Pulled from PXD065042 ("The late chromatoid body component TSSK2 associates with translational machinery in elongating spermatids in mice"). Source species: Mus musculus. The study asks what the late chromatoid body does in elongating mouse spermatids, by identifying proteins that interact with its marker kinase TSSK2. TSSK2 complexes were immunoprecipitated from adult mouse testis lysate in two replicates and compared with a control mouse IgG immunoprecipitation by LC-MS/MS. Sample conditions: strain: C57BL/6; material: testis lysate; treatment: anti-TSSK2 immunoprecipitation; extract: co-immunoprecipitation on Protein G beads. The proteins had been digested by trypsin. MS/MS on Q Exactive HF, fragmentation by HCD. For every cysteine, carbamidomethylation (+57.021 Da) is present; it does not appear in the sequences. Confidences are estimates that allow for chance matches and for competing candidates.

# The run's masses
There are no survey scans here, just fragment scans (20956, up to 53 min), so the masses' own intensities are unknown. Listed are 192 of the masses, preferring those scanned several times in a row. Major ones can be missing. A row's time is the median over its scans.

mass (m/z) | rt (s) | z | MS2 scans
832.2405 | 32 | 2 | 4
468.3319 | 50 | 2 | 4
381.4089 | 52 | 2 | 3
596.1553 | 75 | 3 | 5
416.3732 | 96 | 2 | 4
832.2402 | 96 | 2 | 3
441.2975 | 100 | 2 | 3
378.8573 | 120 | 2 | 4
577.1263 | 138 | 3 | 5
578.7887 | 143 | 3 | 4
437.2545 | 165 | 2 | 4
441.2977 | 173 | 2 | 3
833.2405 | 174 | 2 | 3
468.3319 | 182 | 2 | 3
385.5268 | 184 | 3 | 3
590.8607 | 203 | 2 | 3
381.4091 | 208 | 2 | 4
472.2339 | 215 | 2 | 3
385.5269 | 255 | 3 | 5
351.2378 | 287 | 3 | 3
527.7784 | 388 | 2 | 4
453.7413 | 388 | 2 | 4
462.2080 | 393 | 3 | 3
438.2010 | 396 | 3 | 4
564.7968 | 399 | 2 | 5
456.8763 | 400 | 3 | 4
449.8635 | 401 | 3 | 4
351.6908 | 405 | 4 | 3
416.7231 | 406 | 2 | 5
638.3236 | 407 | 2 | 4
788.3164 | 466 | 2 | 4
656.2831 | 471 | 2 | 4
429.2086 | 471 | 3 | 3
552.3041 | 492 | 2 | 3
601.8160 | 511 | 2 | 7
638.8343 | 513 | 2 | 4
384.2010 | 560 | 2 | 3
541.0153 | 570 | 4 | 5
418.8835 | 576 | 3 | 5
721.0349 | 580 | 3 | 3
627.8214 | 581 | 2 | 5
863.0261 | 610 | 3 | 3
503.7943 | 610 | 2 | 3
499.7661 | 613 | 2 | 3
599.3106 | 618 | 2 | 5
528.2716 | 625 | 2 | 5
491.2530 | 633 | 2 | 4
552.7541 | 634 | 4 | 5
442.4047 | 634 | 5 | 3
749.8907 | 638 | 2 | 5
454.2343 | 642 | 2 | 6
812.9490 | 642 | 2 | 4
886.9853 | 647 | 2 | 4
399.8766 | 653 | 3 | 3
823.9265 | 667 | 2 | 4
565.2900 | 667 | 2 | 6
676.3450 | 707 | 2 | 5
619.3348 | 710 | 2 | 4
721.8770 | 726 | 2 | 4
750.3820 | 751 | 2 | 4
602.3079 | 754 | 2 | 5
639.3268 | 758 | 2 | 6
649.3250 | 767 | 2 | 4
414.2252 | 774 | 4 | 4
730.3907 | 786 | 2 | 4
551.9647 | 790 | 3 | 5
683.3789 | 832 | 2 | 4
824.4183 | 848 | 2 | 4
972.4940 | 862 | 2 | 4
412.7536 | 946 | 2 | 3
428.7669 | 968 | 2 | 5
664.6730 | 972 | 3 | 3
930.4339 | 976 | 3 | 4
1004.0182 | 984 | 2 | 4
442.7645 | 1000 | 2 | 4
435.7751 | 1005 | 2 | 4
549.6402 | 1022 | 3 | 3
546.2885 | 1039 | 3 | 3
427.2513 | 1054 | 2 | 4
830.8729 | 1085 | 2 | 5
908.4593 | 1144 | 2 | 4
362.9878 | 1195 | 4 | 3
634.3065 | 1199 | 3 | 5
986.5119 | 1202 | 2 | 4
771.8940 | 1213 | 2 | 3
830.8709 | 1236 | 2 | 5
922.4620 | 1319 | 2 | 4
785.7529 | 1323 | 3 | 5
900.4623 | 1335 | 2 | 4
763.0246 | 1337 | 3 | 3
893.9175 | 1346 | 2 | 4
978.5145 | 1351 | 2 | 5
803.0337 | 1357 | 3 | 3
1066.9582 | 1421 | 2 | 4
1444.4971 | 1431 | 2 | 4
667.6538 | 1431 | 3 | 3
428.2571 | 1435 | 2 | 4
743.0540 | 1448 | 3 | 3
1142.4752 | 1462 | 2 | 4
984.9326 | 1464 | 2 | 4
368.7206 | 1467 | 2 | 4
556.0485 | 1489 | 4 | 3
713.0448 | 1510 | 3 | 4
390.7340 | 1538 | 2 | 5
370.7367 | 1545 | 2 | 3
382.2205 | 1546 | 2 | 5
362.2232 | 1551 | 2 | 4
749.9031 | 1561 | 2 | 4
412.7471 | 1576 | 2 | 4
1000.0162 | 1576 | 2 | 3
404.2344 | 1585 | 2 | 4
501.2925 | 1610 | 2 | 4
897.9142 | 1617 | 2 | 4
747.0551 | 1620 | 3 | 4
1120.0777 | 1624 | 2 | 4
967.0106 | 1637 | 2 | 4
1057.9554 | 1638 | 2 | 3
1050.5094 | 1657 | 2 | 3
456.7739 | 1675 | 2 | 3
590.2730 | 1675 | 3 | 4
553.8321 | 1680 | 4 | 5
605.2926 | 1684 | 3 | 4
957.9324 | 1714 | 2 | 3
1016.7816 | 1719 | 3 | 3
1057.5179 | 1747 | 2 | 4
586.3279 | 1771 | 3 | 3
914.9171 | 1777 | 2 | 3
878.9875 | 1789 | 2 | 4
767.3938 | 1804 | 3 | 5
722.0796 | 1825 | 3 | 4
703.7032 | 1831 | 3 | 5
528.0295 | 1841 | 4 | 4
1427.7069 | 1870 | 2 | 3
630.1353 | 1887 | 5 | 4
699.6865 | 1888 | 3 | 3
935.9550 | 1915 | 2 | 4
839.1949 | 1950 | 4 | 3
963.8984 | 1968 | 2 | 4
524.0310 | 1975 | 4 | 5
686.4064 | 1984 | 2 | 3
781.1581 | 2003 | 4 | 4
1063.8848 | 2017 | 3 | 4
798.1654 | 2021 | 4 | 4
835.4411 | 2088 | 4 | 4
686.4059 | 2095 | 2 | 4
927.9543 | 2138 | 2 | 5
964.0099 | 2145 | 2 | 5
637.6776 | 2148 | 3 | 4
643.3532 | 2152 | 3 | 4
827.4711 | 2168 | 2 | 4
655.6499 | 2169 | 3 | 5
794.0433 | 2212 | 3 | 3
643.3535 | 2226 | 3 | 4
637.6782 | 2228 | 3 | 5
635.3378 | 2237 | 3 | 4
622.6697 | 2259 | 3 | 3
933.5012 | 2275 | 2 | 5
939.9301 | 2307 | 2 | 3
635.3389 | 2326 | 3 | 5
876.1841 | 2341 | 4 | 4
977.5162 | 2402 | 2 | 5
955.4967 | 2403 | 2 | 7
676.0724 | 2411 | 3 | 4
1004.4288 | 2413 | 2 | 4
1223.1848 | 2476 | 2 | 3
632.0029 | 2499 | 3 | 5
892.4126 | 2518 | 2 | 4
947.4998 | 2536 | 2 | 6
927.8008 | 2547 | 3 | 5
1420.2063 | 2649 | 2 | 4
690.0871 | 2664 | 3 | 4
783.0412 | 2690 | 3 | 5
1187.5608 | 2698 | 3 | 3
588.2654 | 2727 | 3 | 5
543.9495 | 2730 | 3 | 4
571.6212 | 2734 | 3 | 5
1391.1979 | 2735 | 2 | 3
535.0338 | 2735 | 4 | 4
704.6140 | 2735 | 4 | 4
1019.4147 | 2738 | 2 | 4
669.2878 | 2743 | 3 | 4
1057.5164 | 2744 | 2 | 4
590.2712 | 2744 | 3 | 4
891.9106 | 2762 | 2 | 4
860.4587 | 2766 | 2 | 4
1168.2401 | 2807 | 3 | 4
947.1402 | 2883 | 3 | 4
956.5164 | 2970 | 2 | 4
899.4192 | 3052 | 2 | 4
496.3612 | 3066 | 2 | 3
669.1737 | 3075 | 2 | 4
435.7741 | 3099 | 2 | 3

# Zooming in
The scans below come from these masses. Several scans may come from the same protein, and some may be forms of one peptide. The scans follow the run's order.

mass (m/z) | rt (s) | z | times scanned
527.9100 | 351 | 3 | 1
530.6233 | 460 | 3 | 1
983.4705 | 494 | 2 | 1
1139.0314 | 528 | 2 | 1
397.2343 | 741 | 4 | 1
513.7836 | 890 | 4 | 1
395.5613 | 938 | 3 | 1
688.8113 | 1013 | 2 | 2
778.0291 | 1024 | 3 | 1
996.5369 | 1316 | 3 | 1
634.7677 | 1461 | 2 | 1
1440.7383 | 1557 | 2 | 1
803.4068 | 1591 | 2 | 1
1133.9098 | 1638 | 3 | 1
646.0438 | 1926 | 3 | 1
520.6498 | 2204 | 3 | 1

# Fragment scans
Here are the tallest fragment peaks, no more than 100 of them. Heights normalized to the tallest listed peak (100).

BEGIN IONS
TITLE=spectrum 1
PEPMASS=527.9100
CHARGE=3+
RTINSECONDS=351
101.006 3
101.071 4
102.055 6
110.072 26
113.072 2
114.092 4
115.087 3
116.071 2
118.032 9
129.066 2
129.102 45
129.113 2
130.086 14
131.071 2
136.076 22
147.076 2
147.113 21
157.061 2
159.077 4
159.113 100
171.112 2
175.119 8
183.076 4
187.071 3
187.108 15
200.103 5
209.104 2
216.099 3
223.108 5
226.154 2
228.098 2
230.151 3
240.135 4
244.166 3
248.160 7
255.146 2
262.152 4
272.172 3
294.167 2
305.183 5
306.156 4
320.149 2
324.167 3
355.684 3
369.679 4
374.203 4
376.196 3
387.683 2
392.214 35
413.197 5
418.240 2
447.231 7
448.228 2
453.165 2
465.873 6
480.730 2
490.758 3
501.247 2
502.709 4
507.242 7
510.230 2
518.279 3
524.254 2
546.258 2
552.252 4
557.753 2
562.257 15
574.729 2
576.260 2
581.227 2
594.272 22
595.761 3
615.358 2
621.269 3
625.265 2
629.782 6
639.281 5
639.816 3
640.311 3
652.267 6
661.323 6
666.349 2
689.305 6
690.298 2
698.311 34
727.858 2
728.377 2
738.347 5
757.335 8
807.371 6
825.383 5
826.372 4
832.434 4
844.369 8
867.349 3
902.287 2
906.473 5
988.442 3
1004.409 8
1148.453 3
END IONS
Hits:
- SVHREESYSDSGTK (prob. 0.99)
Protein: Calmodulin-regulated spectrin-associated protein 1 (Camsap1, A2AHC3)
Identified fragments:
m/z 147.113: y1
m/z 248.160: y2
m/z 305.183: y3
m/z 392.214: y4
m/z 507.242: y5
m/z 594.272: y6
m/z 757.335: y7
m/z 844.369: y8
m/z 629.782: y11++
m/z 698.311: y12++
m/z 465.873: y12+++
m/z 187.108: b2
m/z 324.167: b3
m/z 738.347: b6
m/z 369.679: b6++
m/z 825.383: b7
m/z 413.197: b7++
m/z 988.442: b8
m/z 595.761: b10++
m/z 639.281: b11++
m/z 129.102: y1-H2O
m/z 130.086: y1-NH3
m/z 230.151: y2-H2O
m/z 116.071: y2-NH3++
m/z 374.203: y4-H2O
m/z 576.260: y6-H2O
m/z 621.269: y11-NH3++
m/z 689.305: y12-H2O++
m/z 306.156: b3-H2O
m/z 807.371: b7-H2O
m/z 159.113: a2
m/z 159.077: internal-GT
m/z 294.167: internal-HR
m/z 453.165: internal-SYSD
m/z 552.252: internal-HREE
m/z 102.055: imm E
m/z 110.072: imm H
m/z 129.113: imm R
m/z 136.076: imm Y

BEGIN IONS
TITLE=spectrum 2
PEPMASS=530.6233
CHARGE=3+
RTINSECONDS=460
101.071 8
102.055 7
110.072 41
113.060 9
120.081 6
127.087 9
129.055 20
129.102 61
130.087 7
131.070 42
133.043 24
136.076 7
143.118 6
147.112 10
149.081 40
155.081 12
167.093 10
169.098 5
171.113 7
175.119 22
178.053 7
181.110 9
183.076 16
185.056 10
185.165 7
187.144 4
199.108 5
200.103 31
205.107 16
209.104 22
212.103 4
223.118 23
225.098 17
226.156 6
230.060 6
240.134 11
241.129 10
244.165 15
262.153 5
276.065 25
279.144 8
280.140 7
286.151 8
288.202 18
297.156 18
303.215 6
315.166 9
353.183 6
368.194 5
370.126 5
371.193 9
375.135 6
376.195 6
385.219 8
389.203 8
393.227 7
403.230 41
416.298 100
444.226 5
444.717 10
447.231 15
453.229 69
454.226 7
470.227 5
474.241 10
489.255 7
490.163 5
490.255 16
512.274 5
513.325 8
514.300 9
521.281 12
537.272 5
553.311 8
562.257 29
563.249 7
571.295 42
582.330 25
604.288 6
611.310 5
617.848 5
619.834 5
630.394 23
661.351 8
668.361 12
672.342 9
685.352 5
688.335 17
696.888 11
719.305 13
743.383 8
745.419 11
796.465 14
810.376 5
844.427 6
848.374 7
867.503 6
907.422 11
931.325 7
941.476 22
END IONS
Hits:
- HAALQKPTATPGGANR (prob. 0.99)
Protein: E3 SUMO-protein ligase ZNF451 (Znf451, Q8C0P7)
Identified fragments:
m/z 175.119: y1
m/z 474.241: y5
m/z 571.295: y6
m/z 286.151: y6++
m/z 672.342: y7
m/z 743.383: y8
m/z 844.427: y9
m/z 941.476: y10
m/z 209.104: b2
m/z 280.140: b3
m/z 393.227: b4
m/z 521.281: b5
m/z 181.110: a2
m/z 101.071: imm Q
m/z 110.072: imm H

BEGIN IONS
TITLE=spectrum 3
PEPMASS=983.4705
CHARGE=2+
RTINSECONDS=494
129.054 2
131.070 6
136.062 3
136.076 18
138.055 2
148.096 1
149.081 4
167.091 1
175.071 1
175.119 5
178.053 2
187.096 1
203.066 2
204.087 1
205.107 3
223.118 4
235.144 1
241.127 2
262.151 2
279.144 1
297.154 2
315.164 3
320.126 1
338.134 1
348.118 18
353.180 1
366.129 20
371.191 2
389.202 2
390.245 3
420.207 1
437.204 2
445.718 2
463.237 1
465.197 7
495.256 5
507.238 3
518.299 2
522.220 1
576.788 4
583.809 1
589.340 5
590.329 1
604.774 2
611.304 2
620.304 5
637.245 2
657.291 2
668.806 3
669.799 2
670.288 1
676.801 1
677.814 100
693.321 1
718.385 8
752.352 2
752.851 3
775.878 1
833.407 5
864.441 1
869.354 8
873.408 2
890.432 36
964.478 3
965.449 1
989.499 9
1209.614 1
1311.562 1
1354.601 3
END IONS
Hits: unknown

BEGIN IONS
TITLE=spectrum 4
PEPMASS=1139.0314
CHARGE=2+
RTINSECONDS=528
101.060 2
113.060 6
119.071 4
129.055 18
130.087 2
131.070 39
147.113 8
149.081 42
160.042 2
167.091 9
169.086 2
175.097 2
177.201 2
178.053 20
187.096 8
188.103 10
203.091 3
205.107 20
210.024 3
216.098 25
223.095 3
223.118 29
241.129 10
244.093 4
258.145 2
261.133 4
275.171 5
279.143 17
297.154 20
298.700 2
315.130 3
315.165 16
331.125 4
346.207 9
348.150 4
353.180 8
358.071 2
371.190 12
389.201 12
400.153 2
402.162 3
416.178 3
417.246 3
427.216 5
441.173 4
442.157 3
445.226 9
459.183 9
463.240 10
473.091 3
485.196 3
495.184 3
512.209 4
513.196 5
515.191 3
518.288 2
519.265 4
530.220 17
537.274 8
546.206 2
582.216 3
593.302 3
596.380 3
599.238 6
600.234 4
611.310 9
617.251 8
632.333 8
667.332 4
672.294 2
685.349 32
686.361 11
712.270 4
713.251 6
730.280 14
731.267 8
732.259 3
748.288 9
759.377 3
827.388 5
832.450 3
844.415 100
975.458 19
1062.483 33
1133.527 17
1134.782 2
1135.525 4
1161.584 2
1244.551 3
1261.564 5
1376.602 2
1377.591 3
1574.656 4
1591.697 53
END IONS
Hits: unassigned

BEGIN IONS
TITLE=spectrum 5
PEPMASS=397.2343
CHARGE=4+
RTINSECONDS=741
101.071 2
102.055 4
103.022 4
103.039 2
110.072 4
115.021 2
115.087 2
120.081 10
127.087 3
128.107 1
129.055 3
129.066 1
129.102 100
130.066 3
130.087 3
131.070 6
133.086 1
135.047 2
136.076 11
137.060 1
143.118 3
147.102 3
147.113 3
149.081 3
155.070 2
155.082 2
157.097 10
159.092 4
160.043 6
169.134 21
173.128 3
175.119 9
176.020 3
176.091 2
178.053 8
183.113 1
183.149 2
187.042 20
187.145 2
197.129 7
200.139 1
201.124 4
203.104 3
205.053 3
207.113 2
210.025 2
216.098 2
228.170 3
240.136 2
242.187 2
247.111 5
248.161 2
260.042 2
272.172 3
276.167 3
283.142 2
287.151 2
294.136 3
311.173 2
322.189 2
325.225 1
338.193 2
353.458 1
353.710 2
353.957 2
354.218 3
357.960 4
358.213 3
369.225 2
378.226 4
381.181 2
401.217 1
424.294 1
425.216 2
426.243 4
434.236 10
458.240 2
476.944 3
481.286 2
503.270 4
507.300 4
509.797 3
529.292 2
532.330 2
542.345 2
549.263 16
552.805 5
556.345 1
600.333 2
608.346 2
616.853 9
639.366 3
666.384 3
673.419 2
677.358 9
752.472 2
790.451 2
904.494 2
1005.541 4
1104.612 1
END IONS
Hits:
- GVPVKVTNIKDGTTR at M+1 (prob. 0.99)
Protein: Argininosuccinate synthase (Ass1, P16460)
Identified fragments:
m/z 175.119: y1
m/z 276.167: y2
m/z 434.236: y4
m/z 549.263: y5
m/z 677.358: y6
m/z 1005.541: y9
m/z 503.270: y9++
m/z 552.805: y10++
m/z 616.853: y11++
m/z 666.384: y12++
m/z 476.944: y13+++
m/z 357.960: y13++++
m/z 157.097: b2
m/z 129.102: a2
m/z 169.134: internal-VP-CO
m/z 173.128: internal-VT-CO
m/z 183.113: internal-VT-H2O
m/z 197.129: internal-VP
m/z 201.124: internal-VT
m/z 203.104: internal-TT
m/z 216.098: internal-TN
m/z 228.170: internal-VK
m/z 242.187: internal-IK
m/z 325.225: internal-PVK
m/z 424.294: internal-VPVK
m/z 358.213: y13++++ M+1

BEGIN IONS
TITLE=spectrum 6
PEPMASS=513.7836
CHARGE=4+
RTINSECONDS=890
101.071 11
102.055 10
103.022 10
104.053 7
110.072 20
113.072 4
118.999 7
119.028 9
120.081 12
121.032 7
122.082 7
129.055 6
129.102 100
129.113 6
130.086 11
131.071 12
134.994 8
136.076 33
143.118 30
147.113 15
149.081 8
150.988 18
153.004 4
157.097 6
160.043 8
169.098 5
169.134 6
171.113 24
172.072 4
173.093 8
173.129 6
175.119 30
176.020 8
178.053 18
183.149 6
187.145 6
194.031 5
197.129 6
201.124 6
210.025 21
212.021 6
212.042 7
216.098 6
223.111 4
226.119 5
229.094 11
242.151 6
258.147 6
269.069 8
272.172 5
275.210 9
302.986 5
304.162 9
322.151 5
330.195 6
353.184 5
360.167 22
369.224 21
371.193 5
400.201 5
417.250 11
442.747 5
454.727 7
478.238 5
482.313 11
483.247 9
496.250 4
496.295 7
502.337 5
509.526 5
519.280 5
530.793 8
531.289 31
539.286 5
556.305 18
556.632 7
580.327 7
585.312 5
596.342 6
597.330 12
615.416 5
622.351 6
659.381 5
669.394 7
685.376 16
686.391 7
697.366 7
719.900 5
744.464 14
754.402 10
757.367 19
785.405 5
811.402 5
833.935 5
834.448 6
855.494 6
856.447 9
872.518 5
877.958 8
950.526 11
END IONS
Hits:
- KGISPMNRPPLSDKNIER (prob. 0.99)
Protein: UAP56-interacting factor (Fyttd1, Q91Z49)
Identified fragments:
m/z 175.119: y1
m/z 304.162: y2
m/z 417.250: y3
m/z 531.289: y4
m/z 659.381: y5
m/z 330.195: y5++
m/z 719.900: y12++
m/z 785.405: y13++
m/z 833.935: y14++
m/z 556.305: y14+++
m/z 585.312: y15+++
m/z 242.151: b5++
m/z 442.747: b8++
m/z 596.342: b11++
m/z 697.366: b13++
m/z 169.098: b2-NH3
m/z 530.793: b10-H2O++
m/z 509.526: precursor-NH3++++
m/z 102.055: imm E
m/z 104.053: imm M
m/z 129.113: imm R

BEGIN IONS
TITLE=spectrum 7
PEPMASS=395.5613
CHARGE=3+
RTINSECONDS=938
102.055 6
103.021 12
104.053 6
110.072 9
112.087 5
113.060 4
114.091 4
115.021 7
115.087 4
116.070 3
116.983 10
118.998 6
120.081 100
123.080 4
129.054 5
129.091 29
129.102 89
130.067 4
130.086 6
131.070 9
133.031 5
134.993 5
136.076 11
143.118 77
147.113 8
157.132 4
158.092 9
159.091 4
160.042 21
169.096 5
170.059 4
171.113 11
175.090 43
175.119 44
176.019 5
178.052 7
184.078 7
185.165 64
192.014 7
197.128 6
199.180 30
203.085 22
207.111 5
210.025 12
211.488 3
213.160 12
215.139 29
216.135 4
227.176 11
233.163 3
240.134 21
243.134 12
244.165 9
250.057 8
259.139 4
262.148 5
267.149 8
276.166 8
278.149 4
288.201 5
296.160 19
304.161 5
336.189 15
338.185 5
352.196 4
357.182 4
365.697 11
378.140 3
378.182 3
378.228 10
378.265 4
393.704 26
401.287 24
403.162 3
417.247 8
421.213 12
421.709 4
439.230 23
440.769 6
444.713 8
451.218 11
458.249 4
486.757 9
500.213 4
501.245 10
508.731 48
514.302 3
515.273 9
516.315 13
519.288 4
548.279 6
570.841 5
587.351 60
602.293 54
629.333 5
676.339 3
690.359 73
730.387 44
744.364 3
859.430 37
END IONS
Hits:
- VIIEKYYTR (prob. 0.99)
Protein: Small ribosomal subunit protein eS17 (Rps17, P63276)
Identified fragments:
m/z 175.119: y1
m/z 276.166: y2
m/z 439.230: y3
m/z 602.293: y4
m/z 730.387: y5
m/z 365.697: y5++
m/z 859.430: y6
m/z 486.757: y7++
m/z 213.160: b2
m/z 158.092: y1-NH3
m/z 259.139: y2-NH3
m/z 357.182: y5-NH3++
m/z 421.709: y6-NH3++
m/z 185.165: a2
m/z 102.055: imm E
m/z 112.087: imm R-NH3
m/z 136.076: imm Y

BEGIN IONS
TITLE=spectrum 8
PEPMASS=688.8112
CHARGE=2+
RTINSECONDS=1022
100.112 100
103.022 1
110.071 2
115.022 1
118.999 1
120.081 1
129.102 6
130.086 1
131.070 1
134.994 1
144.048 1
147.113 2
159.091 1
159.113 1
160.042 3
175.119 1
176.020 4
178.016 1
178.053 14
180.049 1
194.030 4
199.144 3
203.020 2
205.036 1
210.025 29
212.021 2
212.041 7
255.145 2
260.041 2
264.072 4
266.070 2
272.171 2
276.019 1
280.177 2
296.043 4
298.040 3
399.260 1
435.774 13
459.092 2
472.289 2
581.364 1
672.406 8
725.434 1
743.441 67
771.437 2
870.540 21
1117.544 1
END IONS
Hits: no peptide assigned

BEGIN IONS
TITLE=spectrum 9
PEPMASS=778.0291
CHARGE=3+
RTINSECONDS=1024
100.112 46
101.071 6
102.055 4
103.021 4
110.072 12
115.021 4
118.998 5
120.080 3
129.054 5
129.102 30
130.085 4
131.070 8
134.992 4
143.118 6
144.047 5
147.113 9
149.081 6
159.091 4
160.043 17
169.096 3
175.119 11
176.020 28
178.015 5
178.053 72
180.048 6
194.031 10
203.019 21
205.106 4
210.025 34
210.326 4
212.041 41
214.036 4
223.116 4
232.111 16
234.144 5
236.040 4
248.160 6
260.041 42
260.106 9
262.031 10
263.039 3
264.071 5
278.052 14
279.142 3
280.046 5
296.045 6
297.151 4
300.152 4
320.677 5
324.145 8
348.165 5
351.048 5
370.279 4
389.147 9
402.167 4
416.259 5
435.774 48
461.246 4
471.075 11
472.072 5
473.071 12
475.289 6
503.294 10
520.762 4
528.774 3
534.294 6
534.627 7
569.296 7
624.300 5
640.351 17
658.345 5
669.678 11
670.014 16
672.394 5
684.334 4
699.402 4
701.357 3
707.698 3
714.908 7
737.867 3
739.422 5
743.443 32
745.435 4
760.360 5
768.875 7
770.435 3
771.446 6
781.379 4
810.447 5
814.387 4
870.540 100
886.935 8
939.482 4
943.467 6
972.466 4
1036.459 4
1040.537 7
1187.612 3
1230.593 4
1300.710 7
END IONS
Hits:
- CVEWEKEEGGSTEAVHSGLAR at M+1 (prob. 0.90)
Protein: HECT domain E3 ubiquitin protein ligase 4 (Hectd4, E9Q2E4)
Identified fragments:
m/z 175.119: y1
m/z 416.259: y4
m/z 503.294: y5
m/z 640.351: y6
m/z 320.677: y6++
m/z 739.422: y7
m/z 810.447: y8
m/z 939.482: y9
m/z 1040.537: y10
m/z 814.387: y16++
m/z 260.106: b2
m/z 389.147: b3
m/z 461.246: y9-H2O++
m/z 232.111: a2
m/z 102.055: imm E
m/z 110.072: imm H
m/z 159.091: imm W

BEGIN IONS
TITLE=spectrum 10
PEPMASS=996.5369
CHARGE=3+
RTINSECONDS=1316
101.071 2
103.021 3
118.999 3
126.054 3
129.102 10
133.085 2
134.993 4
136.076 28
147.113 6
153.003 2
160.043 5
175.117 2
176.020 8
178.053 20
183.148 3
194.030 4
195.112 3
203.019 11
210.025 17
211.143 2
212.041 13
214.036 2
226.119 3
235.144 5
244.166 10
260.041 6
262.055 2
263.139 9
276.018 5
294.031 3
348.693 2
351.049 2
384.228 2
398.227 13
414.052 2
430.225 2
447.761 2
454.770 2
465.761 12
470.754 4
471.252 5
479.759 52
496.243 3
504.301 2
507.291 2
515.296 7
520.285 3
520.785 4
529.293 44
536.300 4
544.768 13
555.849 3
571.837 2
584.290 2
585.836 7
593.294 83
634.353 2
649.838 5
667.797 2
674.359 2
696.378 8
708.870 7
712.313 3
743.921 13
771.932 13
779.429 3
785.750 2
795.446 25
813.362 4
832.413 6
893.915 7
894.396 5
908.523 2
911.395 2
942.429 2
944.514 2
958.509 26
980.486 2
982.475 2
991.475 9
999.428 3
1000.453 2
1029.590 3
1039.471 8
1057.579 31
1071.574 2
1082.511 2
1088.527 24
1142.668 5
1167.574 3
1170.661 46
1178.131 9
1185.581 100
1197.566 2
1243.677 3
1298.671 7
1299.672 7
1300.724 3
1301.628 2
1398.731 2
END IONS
Hits: no confident match

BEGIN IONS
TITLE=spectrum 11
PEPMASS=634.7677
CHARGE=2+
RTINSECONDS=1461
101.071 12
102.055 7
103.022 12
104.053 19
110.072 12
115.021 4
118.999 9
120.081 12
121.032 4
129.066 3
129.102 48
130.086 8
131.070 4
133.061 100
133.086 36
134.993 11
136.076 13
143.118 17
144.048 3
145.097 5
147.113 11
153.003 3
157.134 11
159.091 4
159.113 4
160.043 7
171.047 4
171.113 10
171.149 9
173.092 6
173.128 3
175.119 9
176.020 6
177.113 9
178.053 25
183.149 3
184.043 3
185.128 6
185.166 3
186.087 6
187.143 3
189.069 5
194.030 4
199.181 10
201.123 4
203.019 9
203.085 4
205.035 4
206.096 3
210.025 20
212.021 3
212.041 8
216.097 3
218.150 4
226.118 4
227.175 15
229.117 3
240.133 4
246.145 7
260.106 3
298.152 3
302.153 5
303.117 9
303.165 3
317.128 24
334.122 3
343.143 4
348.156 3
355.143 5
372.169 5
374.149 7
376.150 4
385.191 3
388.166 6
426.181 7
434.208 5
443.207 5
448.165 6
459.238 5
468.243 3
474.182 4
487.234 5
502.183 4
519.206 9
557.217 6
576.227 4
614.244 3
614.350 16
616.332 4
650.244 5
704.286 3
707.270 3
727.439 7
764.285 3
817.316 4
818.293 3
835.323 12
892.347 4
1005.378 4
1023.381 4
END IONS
Hits:
- MGQMAMGGAMGIN (prob. 0.99)
Protein: Non-POU domain-containing octamer-binding protein (Nono, Q99K48)
Identified fragments:
m/z 133.061: y1
m/z 246.145: y2
m/z 303.165: y3
m/z 434.208: y4
m/z 189.069: b2
m/z 317.128: b3
m/z 448.165: b4
m/z 519.206: b5
m/z 650.244: b6
m/z 707.270: b7
m/z 764.285: b8
m/z 835.323: b9
m/z 1023.381: b11
m/z 229.117: y2-NH3
m/z 502.183: b5-NH3
m/z 817.316: b9-H2O
m/z 818.293: b9-NH3
m/z 1005.378: b11-H2O
m/z 186.087: internal-GGA
m/z 260.106: internal-AMG
m/z 302.153: internal-MGI
m/z 388.166: internal-GQMA
m/z 101.071: imm Q
m/z 104.053: imm M

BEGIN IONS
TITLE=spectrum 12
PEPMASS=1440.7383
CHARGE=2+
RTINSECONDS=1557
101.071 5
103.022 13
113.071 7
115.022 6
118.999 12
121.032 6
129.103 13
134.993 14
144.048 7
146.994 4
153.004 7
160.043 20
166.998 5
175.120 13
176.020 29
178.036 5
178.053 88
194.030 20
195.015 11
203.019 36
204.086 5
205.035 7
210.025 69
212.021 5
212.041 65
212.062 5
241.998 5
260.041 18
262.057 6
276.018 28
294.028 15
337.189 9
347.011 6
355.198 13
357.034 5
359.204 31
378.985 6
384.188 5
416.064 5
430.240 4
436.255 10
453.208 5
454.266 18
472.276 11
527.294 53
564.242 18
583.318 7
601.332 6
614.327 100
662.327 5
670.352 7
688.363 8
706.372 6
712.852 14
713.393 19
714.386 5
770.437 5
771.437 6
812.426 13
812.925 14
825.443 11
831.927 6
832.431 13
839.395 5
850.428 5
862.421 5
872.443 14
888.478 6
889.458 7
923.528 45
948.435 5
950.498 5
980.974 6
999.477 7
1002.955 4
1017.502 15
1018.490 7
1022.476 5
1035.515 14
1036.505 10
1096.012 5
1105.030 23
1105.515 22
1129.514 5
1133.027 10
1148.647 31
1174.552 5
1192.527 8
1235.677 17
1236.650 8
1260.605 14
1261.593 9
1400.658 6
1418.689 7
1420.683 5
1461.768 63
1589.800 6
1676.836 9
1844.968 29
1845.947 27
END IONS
Hits:
- GLTTVFSGSGQPASQPESPQPLVSPAPSR at M+1 (prob. 0.99)
Protein: Espin (Espn, Q9ET47)
Identified fragments:
m/z 175.120: y1
m/z 359.204: y3
m/z 430.240: y4
m/z 527.294: y5
m/z 614.327: y6
m/z 713.393: y7
m/z 923.528: y9
m/z 1148.647: y11
m/z 1235.677: y12
m/z 1461.768: y14
m/z 1589.800: y15
m/z 1676.836: y16
m/z 1844.968: y18
m/z 472.276: b5
m/z 706.372: b7
m/z 850.428: b9
m/z 1035.515: b11
m/z 1418.689: b15
m/z 355.198: b4-H2O
m/z 454.266: b5-H2O
m/z 601.332: b6-H2O
m/z 688.363: b7-H2O
m/z 832.431: b9-H2O
m/z 1017.502: b11-H2O
m/z 1018.490: b11-NH3
m/z 1400.658: b15-H2O
m/z 384.188: internal-QPAS
m/z 436.255: internal-PQPL
m/z 101.071: imm Q

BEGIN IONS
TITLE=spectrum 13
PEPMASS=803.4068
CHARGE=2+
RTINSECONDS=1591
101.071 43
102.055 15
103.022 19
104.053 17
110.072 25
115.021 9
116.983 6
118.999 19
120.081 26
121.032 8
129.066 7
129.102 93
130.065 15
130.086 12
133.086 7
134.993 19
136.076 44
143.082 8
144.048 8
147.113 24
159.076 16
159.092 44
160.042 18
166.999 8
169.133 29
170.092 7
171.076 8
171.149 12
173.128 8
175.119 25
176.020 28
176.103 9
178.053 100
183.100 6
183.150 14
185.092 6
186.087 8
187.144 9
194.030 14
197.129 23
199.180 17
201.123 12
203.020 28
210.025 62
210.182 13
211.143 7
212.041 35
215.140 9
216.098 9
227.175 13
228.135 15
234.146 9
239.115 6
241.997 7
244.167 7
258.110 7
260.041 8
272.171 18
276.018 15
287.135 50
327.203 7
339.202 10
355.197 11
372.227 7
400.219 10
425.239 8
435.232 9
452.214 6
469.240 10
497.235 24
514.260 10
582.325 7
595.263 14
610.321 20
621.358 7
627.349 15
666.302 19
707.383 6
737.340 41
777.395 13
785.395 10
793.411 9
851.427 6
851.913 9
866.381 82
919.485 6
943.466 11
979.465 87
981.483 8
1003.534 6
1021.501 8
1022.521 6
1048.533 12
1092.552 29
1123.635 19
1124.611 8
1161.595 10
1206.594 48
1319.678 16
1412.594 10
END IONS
Hits:
- TGQLNLIEAACYPR (prob. 0.99)
Protein: HECT domain E3 ubiquitin protein ligase 4 (Hectd4, E9Q2E4)
Identified fragments:
m/z 175.119: y1
m/z 272.171: y2
m/z 435.232: y3
m/z 595.263: y4
m/z 666.302: y5
m/z 737.340: y6
m/z 866.381: y7
m/z 979.465: y8
m/z 1092.552: y9
m/z 1206.594: y10
m/z 1319.678: y11
m/z 159.076: b2
m/z 287.135: b3
m/z 400.219: b4
m/z 514.260: b5
m/z 627.349: b6
m/z 497.235: b5-NH3
m/z 610.321: b6-NH3
m/z 372.227: a4
m/z 101.071: imm Q
m/z 102.055: imm E
m/z 136.076: imm Y

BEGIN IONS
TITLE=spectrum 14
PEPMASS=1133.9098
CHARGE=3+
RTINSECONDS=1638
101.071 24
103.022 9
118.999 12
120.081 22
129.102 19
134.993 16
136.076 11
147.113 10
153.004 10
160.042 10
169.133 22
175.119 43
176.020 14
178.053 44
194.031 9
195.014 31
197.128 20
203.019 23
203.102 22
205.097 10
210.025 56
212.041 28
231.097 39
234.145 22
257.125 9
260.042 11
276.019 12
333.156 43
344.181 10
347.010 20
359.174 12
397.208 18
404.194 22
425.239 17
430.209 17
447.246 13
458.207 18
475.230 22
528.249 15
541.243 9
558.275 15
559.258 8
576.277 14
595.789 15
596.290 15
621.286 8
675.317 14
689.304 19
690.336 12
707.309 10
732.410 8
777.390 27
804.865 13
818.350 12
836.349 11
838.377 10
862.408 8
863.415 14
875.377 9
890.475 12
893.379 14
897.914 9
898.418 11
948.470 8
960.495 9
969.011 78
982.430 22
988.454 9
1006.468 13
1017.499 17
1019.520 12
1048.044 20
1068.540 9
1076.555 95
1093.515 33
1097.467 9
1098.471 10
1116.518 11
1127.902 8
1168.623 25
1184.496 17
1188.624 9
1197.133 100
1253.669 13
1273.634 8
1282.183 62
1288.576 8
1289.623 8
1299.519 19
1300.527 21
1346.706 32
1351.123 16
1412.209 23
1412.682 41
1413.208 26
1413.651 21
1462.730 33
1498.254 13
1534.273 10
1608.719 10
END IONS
Hits:
- FGQAATMEGIGAIGGTPPAFNRPAPGAEFAPNKR at M+1 (prob. 0.90)
Protein: Non-POU domain-containing octamer-binding protein (Nono, Q99K48)
Identified fragments:
m/z 175.119: y1
m/z 732.410: y6
m/z 969.011: y18++
m/z 1019.520: y19++
m/z 1048.044: y20++
m/z 1076.555: y21++
m/z 1168.623: y23++
m/z 1197.133: y24++
m/z 1253.669: y25++
m/z 1282.183: y26++
m/z 1346.706: y27++
m/z 1412.209: y28++
m/z 1462.730: y29++
m/z 1498.254: y30++
m/z 205.097: b2
m/z 333.156: b3
m/z 404.194: b4
m/z 475.230: b5
m/z 576.277: b6
m/z 707.309: b7
m/z 836.349: b8
m/z 893.379: b9
m/z 1006.468: b10
m/z 1068.540: y10-H2O
m/z 960.495: y18-NH3++
m/z 1188.624: y24-NH3++
m/z 458.207: b5-NH3
m/z 558.275: b6-H2O
m/z 559.258: b6-NH3
m/z 689.304: b7-H2O
m/z 818.350: b8-H2O
m/z 875.377: b9-H2O
m/z 988.454: b10-H2O
m/z 1116.518: b12-H2O
m/z 1127.902: precursor-NH3+++
m/z 257.125: internal-GQA
m/z 430.209: internal-PAFN
m/z 101.071: imm Q
m/z 120.081: imm F

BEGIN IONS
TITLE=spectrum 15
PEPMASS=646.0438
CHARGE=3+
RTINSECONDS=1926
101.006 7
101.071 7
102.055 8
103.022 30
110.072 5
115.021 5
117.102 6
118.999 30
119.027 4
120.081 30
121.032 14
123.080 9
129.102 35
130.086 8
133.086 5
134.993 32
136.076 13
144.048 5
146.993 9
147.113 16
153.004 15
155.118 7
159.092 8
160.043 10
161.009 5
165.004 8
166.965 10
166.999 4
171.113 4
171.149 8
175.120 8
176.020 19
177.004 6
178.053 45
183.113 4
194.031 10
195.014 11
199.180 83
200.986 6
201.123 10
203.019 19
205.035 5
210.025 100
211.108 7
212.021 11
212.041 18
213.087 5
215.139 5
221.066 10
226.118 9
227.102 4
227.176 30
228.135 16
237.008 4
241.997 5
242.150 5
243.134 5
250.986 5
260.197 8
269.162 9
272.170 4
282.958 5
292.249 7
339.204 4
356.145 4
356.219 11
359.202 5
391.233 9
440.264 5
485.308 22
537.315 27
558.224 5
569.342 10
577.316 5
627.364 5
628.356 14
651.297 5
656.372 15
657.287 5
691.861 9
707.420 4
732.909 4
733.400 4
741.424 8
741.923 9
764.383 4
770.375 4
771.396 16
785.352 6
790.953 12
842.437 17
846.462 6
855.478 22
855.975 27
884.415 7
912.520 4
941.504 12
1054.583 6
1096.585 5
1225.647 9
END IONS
Hits:
- LIEVQDELIRLEPQLK (prob. 0.90)
Protein: Centromere protein U (Cenpu, Q8C4M7)
Identified fragments:
m/z 147.113: y1
m/z 260.197: y2
m/z 485.308: y4
m/z 741.424: y12++
m/z 790.953: y13++
m/z 855.478: y14++
m/z 227.176: b2
m/z 356.219: b3
m/z 129.102: y1-H2O
m/z 130.086: y1-NH3
m/z 732.909: y12-NH3++
m/z 199.180: a2
m/z 101.071: imm Q
m/z 102.055: imm E
m/z 741.923: y12++ M+1
m/z 855.975: y14++ M+1

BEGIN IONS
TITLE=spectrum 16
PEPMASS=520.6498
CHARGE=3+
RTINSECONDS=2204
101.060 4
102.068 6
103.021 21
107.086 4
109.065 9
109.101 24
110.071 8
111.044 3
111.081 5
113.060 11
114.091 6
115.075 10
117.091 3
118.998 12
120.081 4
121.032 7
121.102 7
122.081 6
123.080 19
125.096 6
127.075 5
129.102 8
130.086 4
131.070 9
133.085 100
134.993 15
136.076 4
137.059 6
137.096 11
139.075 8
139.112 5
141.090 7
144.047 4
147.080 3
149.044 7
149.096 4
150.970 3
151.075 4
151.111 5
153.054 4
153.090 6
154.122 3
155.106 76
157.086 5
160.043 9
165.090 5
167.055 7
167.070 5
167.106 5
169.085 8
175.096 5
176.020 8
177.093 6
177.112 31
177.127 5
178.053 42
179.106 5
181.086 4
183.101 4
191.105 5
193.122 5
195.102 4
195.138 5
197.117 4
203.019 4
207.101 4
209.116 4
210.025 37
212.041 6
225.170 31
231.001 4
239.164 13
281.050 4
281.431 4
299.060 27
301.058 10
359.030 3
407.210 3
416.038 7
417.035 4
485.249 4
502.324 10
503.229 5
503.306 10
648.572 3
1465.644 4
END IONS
Hits: none found

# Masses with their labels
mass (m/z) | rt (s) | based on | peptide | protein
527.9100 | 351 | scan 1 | SVHREESYSDSGTK | Camsap1
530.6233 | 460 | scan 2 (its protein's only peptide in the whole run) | HAALQKPTATPGGANR | Znf451 (rests on one peptide)
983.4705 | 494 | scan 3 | unknown | -
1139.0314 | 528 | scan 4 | unknown | -
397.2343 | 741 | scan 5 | GVPVKVTNIKDGTTR at M+1 | Ass1
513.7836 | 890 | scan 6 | KGISPMNRPPLSDKNIER | Fyttd1
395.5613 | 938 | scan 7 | VIIEKYYTR | Rps17
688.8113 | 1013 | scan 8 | unknown | -
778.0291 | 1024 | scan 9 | CVEWEKEEGGSTEAVHSGLAR at M+1 | Hectd4
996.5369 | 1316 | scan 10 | unknown | -
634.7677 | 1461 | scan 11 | MGQMAMGGAMGIN | Nono
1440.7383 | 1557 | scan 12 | GLTTVFSGSGQPASQPESPQPLVSPAPSR at M+1 | Espn
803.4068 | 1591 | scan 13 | TGQLNLIEAACYPR | Hectd4
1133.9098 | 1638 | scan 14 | FGQAATMEGIGAIGGTPPAFNRPAPGAEFAPNKR at M+1 | Nono
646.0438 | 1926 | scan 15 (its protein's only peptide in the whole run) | LIEVQDELIRLEPQLK | Cenpu (rests on one peptide)
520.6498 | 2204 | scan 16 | unknown | -

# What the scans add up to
- Scans 9 and 13: 2 peptides of HECT domain E3 ubiquitin protein ligase 4 (Hectd4, E9Q2E4). These scans cover residues 1757-1777 and 3053-3066 of its 4418 residues.
- Scans 11 and 14: 2 peptides of Non-POU domain-containing octamer-binding protein (Nono, Q99K48). These scans cover residues 386-398 and 437-470 of its 473 residues.